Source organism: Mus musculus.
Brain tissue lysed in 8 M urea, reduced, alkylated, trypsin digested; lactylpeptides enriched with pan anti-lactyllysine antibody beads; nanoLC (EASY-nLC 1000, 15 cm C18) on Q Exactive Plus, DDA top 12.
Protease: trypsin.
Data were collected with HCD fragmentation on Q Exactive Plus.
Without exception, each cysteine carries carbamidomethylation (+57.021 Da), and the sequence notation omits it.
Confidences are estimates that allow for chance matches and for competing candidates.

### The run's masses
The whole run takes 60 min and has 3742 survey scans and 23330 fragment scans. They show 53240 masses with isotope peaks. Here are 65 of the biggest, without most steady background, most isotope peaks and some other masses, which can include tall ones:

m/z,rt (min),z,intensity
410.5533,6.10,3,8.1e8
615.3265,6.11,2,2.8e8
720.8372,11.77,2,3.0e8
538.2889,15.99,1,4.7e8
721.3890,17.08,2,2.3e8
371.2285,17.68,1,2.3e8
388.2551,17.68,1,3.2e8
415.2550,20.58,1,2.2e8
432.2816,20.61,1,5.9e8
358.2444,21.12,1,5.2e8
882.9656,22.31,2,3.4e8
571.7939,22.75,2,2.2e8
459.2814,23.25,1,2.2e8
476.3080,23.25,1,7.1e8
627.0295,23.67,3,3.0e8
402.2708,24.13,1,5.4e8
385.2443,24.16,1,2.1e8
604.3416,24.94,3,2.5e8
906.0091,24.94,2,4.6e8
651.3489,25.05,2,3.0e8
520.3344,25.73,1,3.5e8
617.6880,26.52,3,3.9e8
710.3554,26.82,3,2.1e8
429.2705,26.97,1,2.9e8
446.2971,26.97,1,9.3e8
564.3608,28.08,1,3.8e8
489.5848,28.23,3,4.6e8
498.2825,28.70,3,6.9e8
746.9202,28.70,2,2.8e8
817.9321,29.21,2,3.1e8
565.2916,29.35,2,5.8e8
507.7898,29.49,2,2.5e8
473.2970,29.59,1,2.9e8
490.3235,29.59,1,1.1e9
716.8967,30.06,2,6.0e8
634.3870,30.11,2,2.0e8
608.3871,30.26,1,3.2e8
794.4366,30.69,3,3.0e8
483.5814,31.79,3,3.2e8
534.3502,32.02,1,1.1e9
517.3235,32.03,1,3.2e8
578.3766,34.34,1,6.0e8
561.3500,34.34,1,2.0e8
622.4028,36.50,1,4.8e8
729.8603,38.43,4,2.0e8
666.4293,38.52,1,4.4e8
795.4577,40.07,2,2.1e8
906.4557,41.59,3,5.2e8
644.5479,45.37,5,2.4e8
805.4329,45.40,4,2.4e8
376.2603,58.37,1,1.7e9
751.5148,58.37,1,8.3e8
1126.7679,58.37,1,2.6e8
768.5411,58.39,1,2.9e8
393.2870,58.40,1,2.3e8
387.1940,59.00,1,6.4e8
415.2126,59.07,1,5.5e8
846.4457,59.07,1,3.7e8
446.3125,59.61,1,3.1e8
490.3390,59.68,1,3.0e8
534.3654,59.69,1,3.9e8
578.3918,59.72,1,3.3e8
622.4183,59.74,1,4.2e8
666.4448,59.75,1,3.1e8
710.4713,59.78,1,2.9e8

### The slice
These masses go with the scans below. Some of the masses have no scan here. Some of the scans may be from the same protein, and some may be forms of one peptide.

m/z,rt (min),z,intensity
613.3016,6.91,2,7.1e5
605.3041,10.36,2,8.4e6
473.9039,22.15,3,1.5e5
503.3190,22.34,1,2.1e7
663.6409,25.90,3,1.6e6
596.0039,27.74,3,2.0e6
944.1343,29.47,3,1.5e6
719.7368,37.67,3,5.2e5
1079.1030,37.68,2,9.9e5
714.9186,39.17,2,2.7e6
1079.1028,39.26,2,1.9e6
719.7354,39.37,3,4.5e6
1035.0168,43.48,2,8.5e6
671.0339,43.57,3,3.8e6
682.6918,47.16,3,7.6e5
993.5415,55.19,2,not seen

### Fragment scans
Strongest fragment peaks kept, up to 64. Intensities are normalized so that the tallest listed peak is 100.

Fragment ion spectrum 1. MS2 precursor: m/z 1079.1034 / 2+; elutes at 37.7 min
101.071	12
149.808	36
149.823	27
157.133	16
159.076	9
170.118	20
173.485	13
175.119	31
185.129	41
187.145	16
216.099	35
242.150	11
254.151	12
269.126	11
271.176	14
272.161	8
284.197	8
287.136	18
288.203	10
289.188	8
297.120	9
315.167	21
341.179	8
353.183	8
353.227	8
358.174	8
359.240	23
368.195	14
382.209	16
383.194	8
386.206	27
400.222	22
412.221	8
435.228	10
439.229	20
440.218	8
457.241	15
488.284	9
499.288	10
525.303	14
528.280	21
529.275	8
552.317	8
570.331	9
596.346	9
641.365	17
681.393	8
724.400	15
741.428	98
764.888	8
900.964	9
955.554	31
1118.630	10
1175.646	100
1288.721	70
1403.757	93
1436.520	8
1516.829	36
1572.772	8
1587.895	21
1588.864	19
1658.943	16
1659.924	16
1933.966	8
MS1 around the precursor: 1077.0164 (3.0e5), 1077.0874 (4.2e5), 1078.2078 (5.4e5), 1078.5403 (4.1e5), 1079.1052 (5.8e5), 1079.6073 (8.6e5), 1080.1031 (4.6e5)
Ion assignments:
mz,ion
175.119,y1 +R
288.203,y2 +I
359.240,y3 +A
488.284,y4 +E
741.428,y7 +PGV
955.554,y8 +K[hydroxyisobutyryl]
1118.630,y9 +Y
1175.646,y10 +G
1288.721,y11 +L
1403.757,y12 +D
1516.829,y13 +L
1587.895,y14 +A
1658.943,y15 +A
185.129,b2 +IA
272.161,b3 +S
400.222,b4 +Q
499.288,b5 +V
570.331,b6 +A
641.365,b7 +A
271.176,y2-NH3
724.400,y7-NH3
254.151,b3-H2O
382.209,b4-H2O
383.194,b4-NH3
552.317,b6-H2O
157.133,a2
159.076,int(AS)
216.099,int(SQ)
242.150,int(VAA)
269.126,int(ASQ-H2O)
287.136,int(ASQ)
315.167,int(SQV)
386.206,int(ASQV)
435.228,int(GYK[hydroxyisobutyryl])
101.071,imm Q
Top candidate: IASQVAALDLGYK[hydroxyisobutyryl]PGVEAIR (confidence 90%)
From: NADH-ubiquinone oxidoreductase 75 kDa subunit, mitochondrial (Ndufs1, Q91VD9)

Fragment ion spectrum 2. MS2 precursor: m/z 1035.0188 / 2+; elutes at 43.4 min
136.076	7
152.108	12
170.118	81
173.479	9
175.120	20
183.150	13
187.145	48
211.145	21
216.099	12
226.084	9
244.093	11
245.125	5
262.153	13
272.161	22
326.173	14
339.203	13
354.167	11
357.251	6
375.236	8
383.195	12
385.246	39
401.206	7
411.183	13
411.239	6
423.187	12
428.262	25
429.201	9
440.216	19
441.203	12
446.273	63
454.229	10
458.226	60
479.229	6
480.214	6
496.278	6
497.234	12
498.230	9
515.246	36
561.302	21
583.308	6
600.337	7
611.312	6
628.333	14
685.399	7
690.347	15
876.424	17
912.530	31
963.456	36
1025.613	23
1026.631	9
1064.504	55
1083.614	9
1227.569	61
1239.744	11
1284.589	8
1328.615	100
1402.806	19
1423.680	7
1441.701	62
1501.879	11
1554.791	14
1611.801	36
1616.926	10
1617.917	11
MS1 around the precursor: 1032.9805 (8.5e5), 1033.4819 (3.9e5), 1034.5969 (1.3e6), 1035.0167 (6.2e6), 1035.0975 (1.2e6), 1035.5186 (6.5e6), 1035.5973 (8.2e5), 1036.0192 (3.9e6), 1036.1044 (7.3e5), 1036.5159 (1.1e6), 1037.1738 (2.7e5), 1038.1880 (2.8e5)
Ion assignments:
mz,ion
175.120,y1 +R
262.153,y2 +S
375.236,y3 +L
446.273,y4 +A
561.302,y5 +D
690.347,y6 +E
876.424,y7 +W
963.456,y8 +S
1064.504,y9 +T
1227.569,y10 +Y
1328.615,y11 +T
1441.701,y12 +L
1554.791,y13 +L
1611.801,y14 +G
244.093,b2 +NE
458.226,b3 +K[hydroxyisobutyryl]
515.246,b4 +G
628.333,b5 +L
245.125,y2-NH3
428.262,y4-H2O
1423.680,y12-H2O
226.084,b2-H2O
440.216,b3-H2O
441.203,b3-NH3
497.234,b4-H2O
611.312,b5-NH3
216.099,a2
600.337,a5
272.161,int(K[hydroxyisobutyryl]G)
383.195,int(EK[hydroxyisobutyryl]G-H2O)
385.246,int(K[hydroxyisobutyryl]GL)
401.206,int(EK[hydroxyisobutyryl]G)
429.201,int(EDAL)
136.076,imm Y
Top candidate: NEK[hydroxyisobutyryl]GLLTYTSWEDALSR (confidence 90%)
From: NADH-ubiquinone oxidoreductase 75 kDa subunit, mitochondrial (Ndufs1, Q91VD9)

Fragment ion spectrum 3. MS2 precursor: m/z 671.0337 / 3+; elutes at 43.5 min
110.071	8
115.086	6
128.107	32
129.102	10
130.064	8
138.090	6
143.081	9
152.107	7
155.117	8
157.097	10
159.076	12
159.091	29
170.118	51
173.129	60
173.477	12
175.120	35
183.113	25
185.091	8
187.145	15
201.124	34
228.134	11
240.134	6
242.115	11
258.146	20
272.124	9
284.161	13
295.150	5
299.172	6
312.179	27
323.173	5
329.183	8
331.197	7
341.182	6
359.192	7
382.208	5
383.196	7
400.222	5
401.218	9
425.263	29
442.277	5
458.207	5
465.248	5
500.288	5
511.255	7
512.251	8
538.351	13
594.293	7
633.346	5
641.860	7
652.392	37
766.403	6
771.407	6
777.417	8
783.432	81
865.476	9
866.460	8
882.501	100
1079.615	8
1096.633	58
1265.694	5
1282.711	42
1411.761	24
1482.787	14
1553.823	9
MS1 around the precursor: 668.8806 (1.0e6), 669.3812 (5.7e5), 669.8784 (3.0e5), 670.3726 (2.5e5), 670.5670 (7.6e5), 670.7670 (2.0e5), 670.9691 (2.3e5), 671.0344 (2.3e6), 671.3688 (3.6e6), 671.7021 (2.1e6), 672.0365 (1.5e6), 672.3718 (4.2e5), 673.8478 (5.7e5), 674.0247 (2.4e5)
Ion assignments:
mz,ion
175.120,y1 +R
312.179,y2 +H
425.263,y3 +L
538.351,y4 +I
652.392,y5 +N
783.432,y6 +M
882.501,y7 +V
1096.633,y8 +K[hydroxyisobutyryl]
1282.711,y9 +W
641.860,y9^2
1411.761,y10 +E
1482.787,y11 +A
1553.823,y12 +A
777.417,y12^2
201.124,b2 +VT
359.192,b4 +TG
295.150,y2-NH3
766.403,y6-NH3
865.476,y7-NH3
1079.615,y8-NH3
1265.694,y9-NH3
633.346,y9-NH3^2
183.113,b2-H2O
284.161,b3-H2O
341.182,b4-H2O
173.129,a2
331.197,a4
115.086,int(AA-CO)
129.102,int(GV-CO)
143.081,int(AA)
157.097,int(GV)
159.076,int(TG)
228.134,int(NI)
240.134,int(TGV-H2O)
258.146,int(TGV)
272.124,int(AAE)
299.172,int(GVAA)
329.183,int(TGVA)
401.218,int(WK[hydroxyisobutyryl])
458.207,int(AAEW)
500.288,int(WK[hydroxyisobutyryl]V)
110.071,imm H
159.091,imm W
Top candidate: VTTGVAAEWK[hydroxyisobutyryl]VMNILHR (confidence 90%)
From: NADH-ubiquinone oxidoreductase 75 kDa subunit, mitochondrial (Ndufs1, Q91VD9)

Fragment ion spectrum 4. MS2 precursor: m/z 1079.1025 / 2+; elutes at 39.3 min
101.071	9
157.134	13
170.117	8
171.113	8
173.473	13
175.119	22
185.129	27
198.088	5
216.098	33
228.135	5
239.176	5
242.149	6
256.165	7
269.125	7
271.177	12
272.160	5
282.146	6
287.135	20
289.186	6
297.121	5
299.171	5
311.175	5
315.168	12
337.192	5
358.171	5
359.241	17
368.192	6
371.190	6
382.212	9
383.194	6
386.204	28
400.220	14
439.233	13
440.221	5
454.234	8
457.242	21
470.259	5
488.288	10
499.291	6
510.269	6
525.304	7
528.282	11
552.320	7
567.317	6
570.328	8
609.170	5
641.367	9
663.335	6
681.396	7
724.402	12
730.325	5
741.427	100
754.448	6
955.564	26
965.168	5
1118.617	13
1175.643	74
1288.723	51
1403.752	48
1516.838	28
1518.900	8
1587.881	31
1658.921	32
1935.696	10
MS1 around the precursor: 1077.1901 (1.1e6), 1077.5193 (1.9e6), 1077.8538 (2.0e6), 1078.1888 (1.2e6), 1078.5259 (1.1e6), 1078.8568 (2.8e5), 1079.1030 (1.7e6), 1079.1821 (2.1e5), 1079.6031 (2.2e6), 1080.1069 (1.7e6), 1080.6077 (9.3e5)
The same precursor as scan 1, but 2 min later. Shared peaks include scan 1's y8, y9, y10, y11, y12, y13, y14 and y15.
Ion assignments:
mz,ion
175.119,y1 +R
359.241,y3 +AI
488.288,y4 +E
741.427,y7 +PGV
955.564,y8 +K[hydroxyisobutyryl]
1118.617,y9 +Y
1175.643,y10 +G
1288.723,y11 +L
1403.752,y12 +D
1516.838,y13 +L
1587.881,y14 +A
1658.921,y15 +A
185.129,b2 +IA
272.160,b3 +S
400.220,b4 +Q
499.291,b5 +V
570.328,b6 +A
641.367,b7 +A
754.448,b8 +L
271.177,y2-NH3
724.402,y7-NH3
382.212,b4-H2O
383.194,b4-NH3
552.320,b6-H2O
157.134,a2
171.113,int(VA)
198.088,int(SQ-H2O)
216.098,int(SQ)
228.135,int(QV)
242.149,int(VAA)
256.165,int(AAL)
269.125,int(ASQ-H2O)
287.135,int(ASQ)
299.171,int(QVA)
315.168,int(SQV)
386.204,int(ASQV)
454.234,int(PGVEA)
567.317,int(PGVEAI)
101.071,imm Q
Top candidate: IASQVAALDLGYK[hydroxyisobutyryl]PGVEAIR (confidence 90%)
From: NADH-ubiquinone oxidoreductase 75 kDa subunit, mitochondrial (Ndufs1, Q91VD9)

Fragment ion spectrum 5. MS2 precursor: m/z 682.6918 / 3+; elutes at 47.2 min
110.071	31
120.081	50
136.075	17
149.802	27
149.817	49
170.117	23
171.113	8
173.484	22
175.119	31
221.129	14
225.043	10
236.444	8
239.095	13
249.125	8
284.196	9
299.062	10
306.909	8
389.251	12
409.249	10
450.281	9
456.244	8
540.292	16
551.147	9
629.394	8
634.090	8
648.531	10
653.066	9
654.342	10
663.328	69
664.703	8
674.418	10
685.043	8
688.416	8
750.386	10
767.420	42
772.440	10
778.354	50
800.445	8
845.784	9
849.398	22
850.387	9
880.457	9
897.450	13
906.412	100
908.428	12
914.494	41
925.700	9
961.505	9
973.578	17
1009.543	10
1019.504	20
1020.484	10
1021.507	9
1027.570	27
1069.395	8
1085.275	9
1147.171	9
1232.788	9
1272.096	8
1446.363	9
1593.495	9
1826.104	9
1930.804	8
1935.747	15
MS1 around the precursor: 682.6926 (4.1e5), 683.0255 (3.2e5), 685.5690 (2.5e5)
Ion assignments:
mz,ion
175.119,y1 +R
389.251,y3 +IT
663.328,y6 +GGC
778.354,y7 +D
849.398,y8 +A
906.412,y9 +G
1019.504,y10 +L
654.342,b5
767.420,b6 +L
914.494,b7 +F
1027.570,b8 +L
750.386,b6-NH3
897.450,b7-NH3
1009.543,b8-H2O
171.113,int(LG)
284.196,int(LLG)
409.249,int(PPK[hydroxyisobutyryl])
540.292,int(PPK[hydroxyisobutyryl]M)
800.445,int(PPK[hydroxyisobutyryl]MLF)
120.081,imm F
Top candidate: NPPK[hydroxyisobutyryl]MLFLLGADGGCITR (confidence 70%)
From: NADH-ubiquinone oxidoreductase 75 kDa subunit, mitochondrial (Ndufs1, Q91VD9), if the peptide is right

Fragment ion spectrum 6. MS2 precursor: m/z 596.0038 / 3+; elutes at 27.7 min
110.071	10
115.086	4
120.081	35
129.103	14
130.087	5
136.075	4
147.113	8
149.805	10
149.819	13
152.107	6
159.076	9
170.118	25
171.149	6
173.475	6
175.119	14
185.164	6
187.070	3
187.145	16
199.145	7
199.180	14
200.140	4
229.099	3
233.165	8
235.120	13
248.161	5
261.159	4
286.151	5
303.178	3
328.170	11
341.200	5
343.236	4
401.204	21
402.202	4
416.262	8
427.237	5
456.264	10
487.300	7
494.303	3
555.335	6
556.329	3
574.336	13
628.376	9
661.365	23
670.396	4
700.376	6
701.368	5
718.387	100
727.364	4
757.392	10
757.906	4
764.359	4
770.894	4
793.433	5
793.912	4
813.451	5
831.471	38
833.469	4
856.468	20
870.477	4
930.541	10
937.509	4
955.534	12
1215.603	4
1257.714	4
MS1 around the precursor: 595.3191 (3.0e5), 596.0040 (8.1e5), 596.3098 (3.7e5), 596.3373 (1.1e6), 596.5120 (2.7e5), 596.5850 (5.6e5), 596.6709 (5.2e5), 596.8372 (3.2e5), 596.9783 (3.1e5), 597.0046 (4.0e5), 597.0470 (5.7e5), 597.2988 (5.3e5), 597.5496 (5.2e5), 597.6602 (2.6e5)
Ion assignments:
mz,ion
175.119,y1 +R
303.178,y2 +Q
416.262,y3 +L
487.300,y4 +A
574.336,y5 +S
661.365,y6 +S
718.387,y7 +G
831.471,y8 +L
930.541,y9 +V
187.070,b2 +DA
401.204,b3 +K[hydroxyisobutyryl]
757.392,b6 +KPM
856.468,b7 +V
955.534,b8 +V
286.151,y2-NH3
700.376,y7-H2O
159.076,a2
171.149,int(VV-CO)
199.145,int(VV)
229.099,int(PM)
328.170,int(PMV)
343.236,int(K[hydroxyisobutyryl]K)
427.237,int(PMVV)
456.264,int(KPMV)
Top candidate: DAK[hydroxyisobutyryl]KPMVVLGSSALQR (confidence 85%)
From: NADH-ubiquinone oxidoreductase 75 kDa subunit, mitochondrial (Ndufs1, Q91VD9)

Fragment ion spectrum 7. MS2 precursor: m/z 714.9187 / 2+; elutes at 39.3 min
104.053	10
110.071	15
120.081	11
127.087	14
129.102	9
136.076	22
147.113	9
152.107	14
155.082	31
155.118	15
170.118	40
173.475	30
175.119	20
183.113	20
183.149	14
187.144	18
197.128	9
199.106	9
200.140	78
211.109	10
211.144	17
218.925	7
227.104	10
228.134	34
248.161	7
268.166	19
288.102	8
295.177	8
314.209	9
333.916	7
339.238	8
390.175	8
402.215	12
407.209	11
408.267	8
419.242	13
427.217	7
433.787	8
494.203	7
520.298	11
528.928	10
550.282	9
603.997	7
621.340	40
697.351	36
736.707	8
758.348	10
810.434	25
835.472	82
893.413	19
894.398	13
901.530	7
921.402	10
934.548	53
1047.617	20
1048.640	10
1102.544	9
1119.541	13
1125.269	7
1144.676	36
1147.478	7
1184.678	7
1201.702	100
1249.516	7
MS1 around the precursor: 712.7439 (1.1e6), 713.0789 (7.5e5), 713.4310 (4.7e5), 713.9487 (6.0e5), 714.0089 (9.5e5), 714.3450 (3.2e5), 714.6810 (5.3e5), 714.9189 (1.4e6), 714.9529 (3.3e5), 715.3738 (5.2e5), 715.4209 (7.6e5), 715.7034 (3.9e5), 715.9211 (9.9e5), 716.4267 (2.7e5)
Ion assignments:
mz,ion
175.119,y1 +R
407.209,y3 +MT
520.298,y4 +I
621.340,y5 +T
835.472,y6 +K[hydroxyisobutyryl]
934.548,y7 +V
1047.617,y8 +L
1144.676,y9 +P
1201.702,y10 +G
228.134,b2 +NI
1184.678,y10-NH3
211.109,b2-NH3
200.140,a2
127.087,int(GP-CO)
155.082,int(GP)
183.149,int(PL-CO)
211.144,int(PL)
268.166,int(IGP)
314.209,int(VK[hydroxyisobutyryl])
104.053,imm M
Top candidate: NIGPLVK[hydroxyisobutyryl]TIMTR (confidence 90%)
From: NADH-ubiquinone oxidoreductase 75 kDa subunit, mitochondrial (Ndufs1, Q91VD9)

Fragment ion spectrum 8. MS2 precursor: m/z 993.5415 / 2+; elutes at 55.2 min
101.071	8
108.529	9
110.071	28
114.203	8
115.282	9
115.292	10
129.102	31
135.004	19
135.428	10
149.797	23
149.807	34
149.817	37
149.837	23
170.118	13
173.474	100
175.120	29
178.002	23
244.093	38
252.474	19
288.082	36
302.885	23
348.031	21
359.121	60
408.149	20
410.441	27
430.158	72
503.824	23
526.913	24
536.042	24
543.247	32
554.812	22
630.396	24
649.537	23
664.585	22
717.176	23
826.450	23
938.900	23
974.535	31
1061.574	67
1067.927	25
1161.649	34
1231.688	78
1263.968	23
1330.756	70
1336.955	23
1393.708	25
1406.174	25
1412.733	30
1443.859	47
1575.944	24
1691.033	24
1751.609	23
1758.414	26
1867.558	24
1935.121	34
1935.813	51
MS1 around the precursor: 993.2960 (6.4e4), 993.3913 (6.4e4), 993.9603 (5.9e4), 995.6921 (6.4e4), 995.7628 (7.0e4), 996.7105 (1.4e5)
Ion assignments:
mz,ion
175.120,y1 +R
630.396,y4 +QK[hydroxyisobutyryl]I
1061.574,y8
1231.688,y10 +AV
1330.756,y11 +V
288.082,b3 +DDG
359.121,b4 +A
430.158,b5 +A
543.247,b6 +I
244.093,int(DGA)
101.071,imm Q
Top candidate: DDGAAILVAVSNMVQK[hydroxyisobutyryl]IR (confidence 90%)
From: NADH-ubiquinone oxidoreductase 75 kDa subunit, mitochondrial (Ndufs1, Q91VD9)

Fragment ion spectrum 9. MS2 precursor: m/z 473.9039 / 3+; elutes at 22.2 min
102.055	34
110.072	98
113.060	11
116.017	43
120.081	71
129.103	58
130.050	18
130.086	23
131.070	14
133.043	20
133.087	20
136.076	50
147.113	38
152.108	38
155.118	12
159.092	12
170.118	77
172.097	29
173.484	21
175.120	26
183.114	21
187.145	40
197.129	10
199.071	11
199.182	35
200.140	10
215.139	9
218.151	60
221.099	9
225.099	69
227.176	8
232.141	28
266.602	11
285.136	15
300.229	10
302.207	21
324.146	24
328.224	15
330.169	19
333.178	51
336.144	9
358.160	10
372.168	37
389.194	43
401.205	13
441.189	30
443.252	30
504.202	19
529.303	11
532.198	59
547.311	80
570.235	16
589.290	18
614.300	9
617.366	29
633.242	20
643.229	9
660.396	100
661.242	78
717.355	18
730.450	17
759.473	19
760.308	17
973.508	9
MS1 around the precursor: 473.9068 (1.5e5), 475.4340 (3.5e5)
Ion assignments:
mz,ion
147.113,y1 +K
218.151,y2 +A
333.178,y3 +D
547.311,y4 +K[hydroxyisobutyryl]
660.396,y5 +L
225.099,b2 +HS
372.168,b3 +F
532.198,b4 +C
266.602,b4^2
661.242,b5 +E
760.308,b6 +V
129.103,y1-H2O
130.086,y1-NH3
200.140,y2-H2O
529.303,y4-H2O
643.229,b5-H2O
504.202,a4
300.229,int(LK[hydroxyisobutyryl]-CO)
328.224,int(LK[hydroxyisobutyryl])
330.169,int(K[hydroxyisobutyryl]D)
401.205,int(K[hydroxyisobutyryl]DA)
443.252,int(LK[hydroxyisobutyryl]D)
102.055,imm E
110.072,imm H
120.081,imm F
133.043,imm C(cam)
Top candidate: HSFCEVLK[hydroxyisobutyryl]DAK (confidence 90%)
From: NADH-ubiquinone oxidoreductase 75 kDa subunit, mitochondrial (Ndufs1, Q91VD9)

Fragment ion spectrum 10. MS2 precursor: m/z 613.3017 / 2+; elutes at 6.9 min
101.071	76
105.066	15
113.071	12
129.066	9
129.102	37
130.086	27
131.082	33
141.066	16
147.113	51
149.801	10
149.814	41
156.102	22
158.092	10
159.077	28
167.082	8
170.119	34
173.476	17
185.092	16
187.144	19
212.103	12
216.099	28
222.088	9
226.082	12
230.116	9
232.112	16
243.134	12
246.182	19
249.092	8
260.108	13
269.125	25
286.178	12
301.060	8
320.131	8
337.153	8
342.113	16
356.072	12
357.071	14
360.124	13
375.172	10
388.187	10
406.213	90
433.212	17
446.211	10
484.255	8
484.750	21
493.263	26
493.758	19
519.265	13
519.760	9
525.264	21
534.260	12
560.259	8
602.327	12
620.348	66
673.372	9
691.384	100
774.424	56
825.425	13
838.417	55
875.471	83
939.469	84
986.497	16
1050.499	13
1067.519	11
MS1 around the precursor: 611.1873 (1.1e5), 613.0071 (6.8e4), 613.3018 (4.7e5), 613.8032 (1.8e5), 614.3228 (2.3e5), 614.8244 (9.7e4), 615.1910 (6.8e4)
Ion assignments:
mz,ion
147.113,y1 +K
246.182,y2 +V
406.213,y3 +C
620.348,y4 +K[hydroxyisobutyryl]
691.384,y5 +A
838.417,y6 +M[Oxidation]
939.469,y7 +T
1067.519,y8 +Q
159.077,b2 +AS
388.187,b4 +QT
129.102,y1-H2O
130.086,y1-NH3
774.424,y6-CH4SO
875.471,y7-CH4SO
1050.499,y8-NH3
525.264,y8-H2O^2
141.066,b2-H2O
269.125,b3-H2O
131.082,a2
212.103,int(QT-H2O)
216.099,int(SQ)
230.116,int(QT)
232.112,int(CV-CO)
249.092,int(TM[Oxidation])
260.108,int(CV)
286.178,int(AK[hydroxyisobutyryl])
320.131,int(TM[Oxidation]A)
375.172,int(K[hydroxyisobutyryl]C)
433.212,int(M[Oxidation]AK[hydroxyisobutyryl])
446.211,int(AK[hydroxyisobutyryl]C)
534.260,int(TM[Oxidation]AK[hydroxyisobutyryl])
101.071,imm Q
Top candidate: ASQTM[Oxidation]AK[hydroxyisobutyryl]CVK (confidence 90%)
From: NADH-ubiquinone oxidoreductase 75 kDa subunit, mitochondrial (Ndufs1, Q91VD9)

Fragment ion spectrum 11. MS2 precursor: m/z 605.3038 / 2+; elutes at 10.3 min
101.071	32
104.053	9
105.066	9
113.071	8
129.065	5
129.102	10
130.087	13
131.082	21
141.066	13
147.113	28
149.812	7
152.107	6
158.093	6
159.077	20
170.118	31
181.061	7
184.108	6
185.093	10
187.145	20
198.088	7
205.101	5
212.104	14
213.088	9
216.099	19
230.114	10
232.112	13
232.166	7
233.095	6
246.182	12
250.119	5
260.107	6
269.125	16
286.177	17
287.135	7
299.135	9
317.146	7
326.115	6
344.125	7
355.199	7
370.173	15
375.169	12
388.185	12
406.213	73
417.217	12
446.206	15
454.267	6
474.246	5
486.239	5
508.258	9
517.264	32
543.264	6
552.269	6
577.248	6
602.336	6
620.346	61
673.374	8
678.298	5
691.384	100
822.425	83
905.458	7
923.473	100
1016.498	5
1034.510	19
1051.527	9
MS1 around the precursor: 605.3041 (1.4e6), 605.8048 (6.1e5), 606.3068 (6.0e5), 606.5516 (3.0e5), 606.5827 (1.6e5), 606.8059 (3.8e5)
Relative to scan 10, this peptide measures about 16.00 Da lighter. Shared peaks include scan 10's b2, b4, y1, y2, y3, y4 and y5. Moved by the same mass: scan 10's y6 to 822.425, y7 to 923.473, y8 to 1051.527.
Ion assignments:
mz,ion
147.113,y1 +K
246.182,y2 +V
406.213,y3 +C
620.346,y4 +K[hydroxyisobutyryl]
691.384,y5 +A
822.425,y6 +M
923.473,y7 +T
1051.527,y8 +Q
159.077,b2 +AS
287.135,b3 +Q
388.185,b4 +T
129.102,y1-H2O
130.087,y1-NH3
602.336,y4-H2O
905.458,y7-H2O
1034.510,y8-NH3
517.264,y8-H2O^2
141.066,b2-H2O
269.125,b3-H2O
370.173,b4-H2O
131.082,a2
198.088,int(SQ-H2O)
205.101,int(TM-CO)
212.104,int(QT-H2O)
216.099,int(SQ)
230.114,int(QT)
232.112,int(CV-CO)
233.095,int(TM)
260.107,int(CV)
286.177,int(AK[hydroxyisobutyryl])
299.135,int(SQT-H2O)
317.146,int(SQT)
375.169,int(K[hydroxyisobutyryl]C)
417.217,int(MAK[hydroxyisobutyryl])
446.206,int(AK[hydroxyisobutyryl]C)
577.248,int(MAK[hydroxyisobutyryl]C)
101.071,imm Q
104.053,imm M
Top candidate: ASQTMAK[hydroxyisobutyryl]CVK (confidence 90%)
From: NADH-ubiquinone oxidoreductase 75 kDa subunit, mitochondrial (Ndufs1, Q91VD9)

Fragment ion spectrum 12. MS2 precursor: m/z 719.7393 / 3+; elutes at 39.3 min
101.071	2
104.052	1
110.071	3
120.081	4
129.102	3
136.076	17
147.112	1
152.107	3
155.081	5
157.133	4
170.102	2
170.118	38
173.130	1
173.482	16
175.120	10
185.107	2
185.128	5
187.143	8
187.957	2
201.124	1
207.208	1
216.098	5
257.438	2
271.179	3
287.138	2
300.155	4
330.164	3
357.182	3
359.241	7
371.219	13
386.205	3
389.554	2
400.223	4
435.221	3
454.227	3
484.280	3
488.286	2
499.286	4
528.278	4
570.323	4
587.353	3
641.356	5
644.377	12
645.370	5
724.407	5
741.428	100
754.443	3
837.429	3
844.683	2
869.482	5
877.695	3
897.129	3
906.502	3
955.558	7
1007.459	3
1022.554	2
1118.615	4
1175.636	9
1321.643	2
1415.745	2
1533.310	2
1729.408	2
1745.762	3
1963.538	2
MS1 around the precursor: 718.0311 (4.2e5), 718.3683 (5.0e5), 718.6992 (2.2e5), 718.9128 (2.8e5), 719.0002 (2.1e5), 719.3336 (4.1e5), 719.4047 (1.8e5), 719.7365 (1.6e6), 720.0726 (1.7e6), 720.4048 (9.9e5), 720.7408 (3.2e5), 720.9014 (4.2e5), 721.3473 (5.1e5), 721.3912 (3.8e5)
Same neutral mass as scan 1, at another charge, but 2 min later. Recurring here: that scan's b7, y1, y3, y4, y7, y8, y9 and y10.
Ion assignments:
mz,ion
175.120,y1 +R
359.241,y3 +AI
488.286,y4 +E
587.353,y5 +V
644.377,y6 +G
741.428,y7 +P
371.219,y7^2
955.558,y8 +K[hydroxyisobutyryl]
1118.615,y9 +Y
1175.636,y10 +G
1022.554,y19^2
185.128,b2 +IA
400.223,b4 +SQ
499.286,b5 +V
570.323,b6 +A
641.356,b7 +A
754.443,b8 +L
869.482,b9 +D
271.179,y2-NH3
724.407,y7-NH3
157.133,a2
155.081,int(PG)
216.098,int(SQ)
287.138,int(ASQ)
300.155,int(ALD)
386.205,int(ASQV)
454.227,int(PGVEA)
101.071,imm Q
136.076,imm Y
Top candidate: IASQVAALDLGYK[hydroxyisobutyryl]PGVEAIR (confidence 90%)
From: NADH-ubiquinone oxidoreductase 75 kDa subunit, mitochondrial (Ndufs1, Q91VD9)

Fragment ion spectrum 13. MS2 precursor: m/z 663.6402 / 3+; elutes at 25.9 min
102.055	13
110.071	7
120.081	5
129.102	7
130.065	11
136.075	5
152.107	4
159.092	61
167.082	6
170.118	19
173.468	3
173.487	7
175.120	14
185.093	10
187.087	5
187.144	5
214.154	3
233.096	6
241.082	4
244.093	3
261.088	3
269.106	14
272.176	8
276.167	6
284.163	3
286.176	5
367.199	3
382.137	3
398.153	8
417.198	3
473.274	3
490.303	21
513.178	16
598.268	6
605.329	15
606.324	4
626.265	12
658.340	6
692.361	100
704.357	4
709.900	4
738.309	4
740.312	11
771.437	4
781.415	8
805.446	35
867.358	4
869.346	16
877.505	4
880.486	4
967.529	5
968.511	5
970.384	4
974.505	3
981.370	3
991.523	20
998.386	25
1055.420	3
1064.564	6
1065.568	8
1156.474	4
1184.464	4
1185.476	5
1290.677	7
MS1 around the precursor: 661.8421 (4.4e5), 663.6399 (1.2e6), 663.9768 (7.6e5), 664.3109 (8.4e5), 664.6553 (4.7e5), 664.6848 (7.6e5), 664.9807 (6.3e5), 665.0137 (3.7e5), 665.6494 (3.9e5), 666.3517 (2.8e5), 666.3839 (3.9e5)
Ion assignments:
mz,ion
175.120,y1 +R
276.167,y2 +T
490.303,y3 +K[hydroxyisobutyryl]
605.329,y4 +D
692.361,y5 +S
805.446,y6 +I
991.523,y7 +W
269.106,b2 +MH
398.153,b3 +E
513.178,b4 +D
626.265,b5 +I
740.312,b6 +N
869.346,b7 +E
998.386,b8 +E
1184.464,b9 +W
473.274,y3-NH3
974.505,y7-NH3
981.370,b8-NH3
598.268,a5
1156.474,a9
244.093,int(NE)
382.137,int(HED)
417.198,int(SDK[hydroxyisobutyryl])
102.055,imm E
110.071,imm H
159.092,imm W
1185.476,b9+i
Top candidate: MHEDINEEWISDK[hydroxyisobutyryl]TR (confidence 90%)
From: NADH-ubiquinone oxidoreductase 75 kDa subunit, mitochondrial (Ndufs1, Q91VD9)

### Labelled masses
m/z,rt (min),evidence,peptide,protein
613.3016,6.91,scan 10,ASQTM[Oxidation]AK[hydroxyisobutyryl]CVK,Ndufs1
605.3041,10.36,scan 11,ASQTMAK[hydroxyisobutyryl]CVK,Ndufs1
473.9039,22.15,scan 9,HSFCEVLK[hydroxyisobutyryl]DAK,Ndufs1
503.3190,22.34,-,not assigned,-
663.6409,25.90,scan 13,MHEDINEEWISDK[hydroxyisobutyryl]TR,Ndufs1
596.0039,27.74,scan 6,DAK[hydroxyisobutyryl]KPMVVLGSSALQR,Ndufs1
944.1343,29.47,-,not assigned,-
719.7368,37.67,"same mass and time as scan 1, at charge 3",IASQVAALDLGYK[hydroxyisobutyryl]PGVEAIR,Ndufs1
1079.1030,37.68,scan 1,IASQVAALDLGYK[hydroxyisobutyryl]PGVEAIR,Ndufs1
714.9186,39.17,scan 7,NIGPLVK[hydroxyisobutyryl]TIMTR,Ndufs1
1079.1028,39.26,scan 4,IASQVAALDLGYK[hydroxyisobutyryl]PGVEAIR,Ndufs1
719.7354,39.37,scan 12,IASQVAALDLGYK[hydroxyisobutyryl]PGVEAIR,Ndufs1
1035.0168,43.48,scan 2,NEK[hydroxyisobutyryl]GLLTYTSWEDALSR,Ndufs1
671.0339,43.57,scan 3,VTTGVAAEWK[hydroxyisobutyryl]VMNILHR,Ndufs1
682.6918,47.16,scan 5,NPPK[hydroxyisobutyryl]MLFLLGADGGCITR (uncertain),"Ndufs1, if the peptide is right"
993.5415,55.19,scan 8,DDGAAILVAVSNMVQK[hydroxyisobutyryl]IR,Ndufs1

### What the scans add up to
- Scans 1, 2, 3, 4, 6, 7, 8, 9, 10, 11, 12 and 13: 9 peptides of NADH-ubiquinone oxidoreductase 75 kDa subunit, mitochondrial (Ndufs1, Q91VD9). These scans cover residues 164-175, 277-291, 309-325, 460-538 and 703-712 of its 727 residues. Scan 5 may belong here too.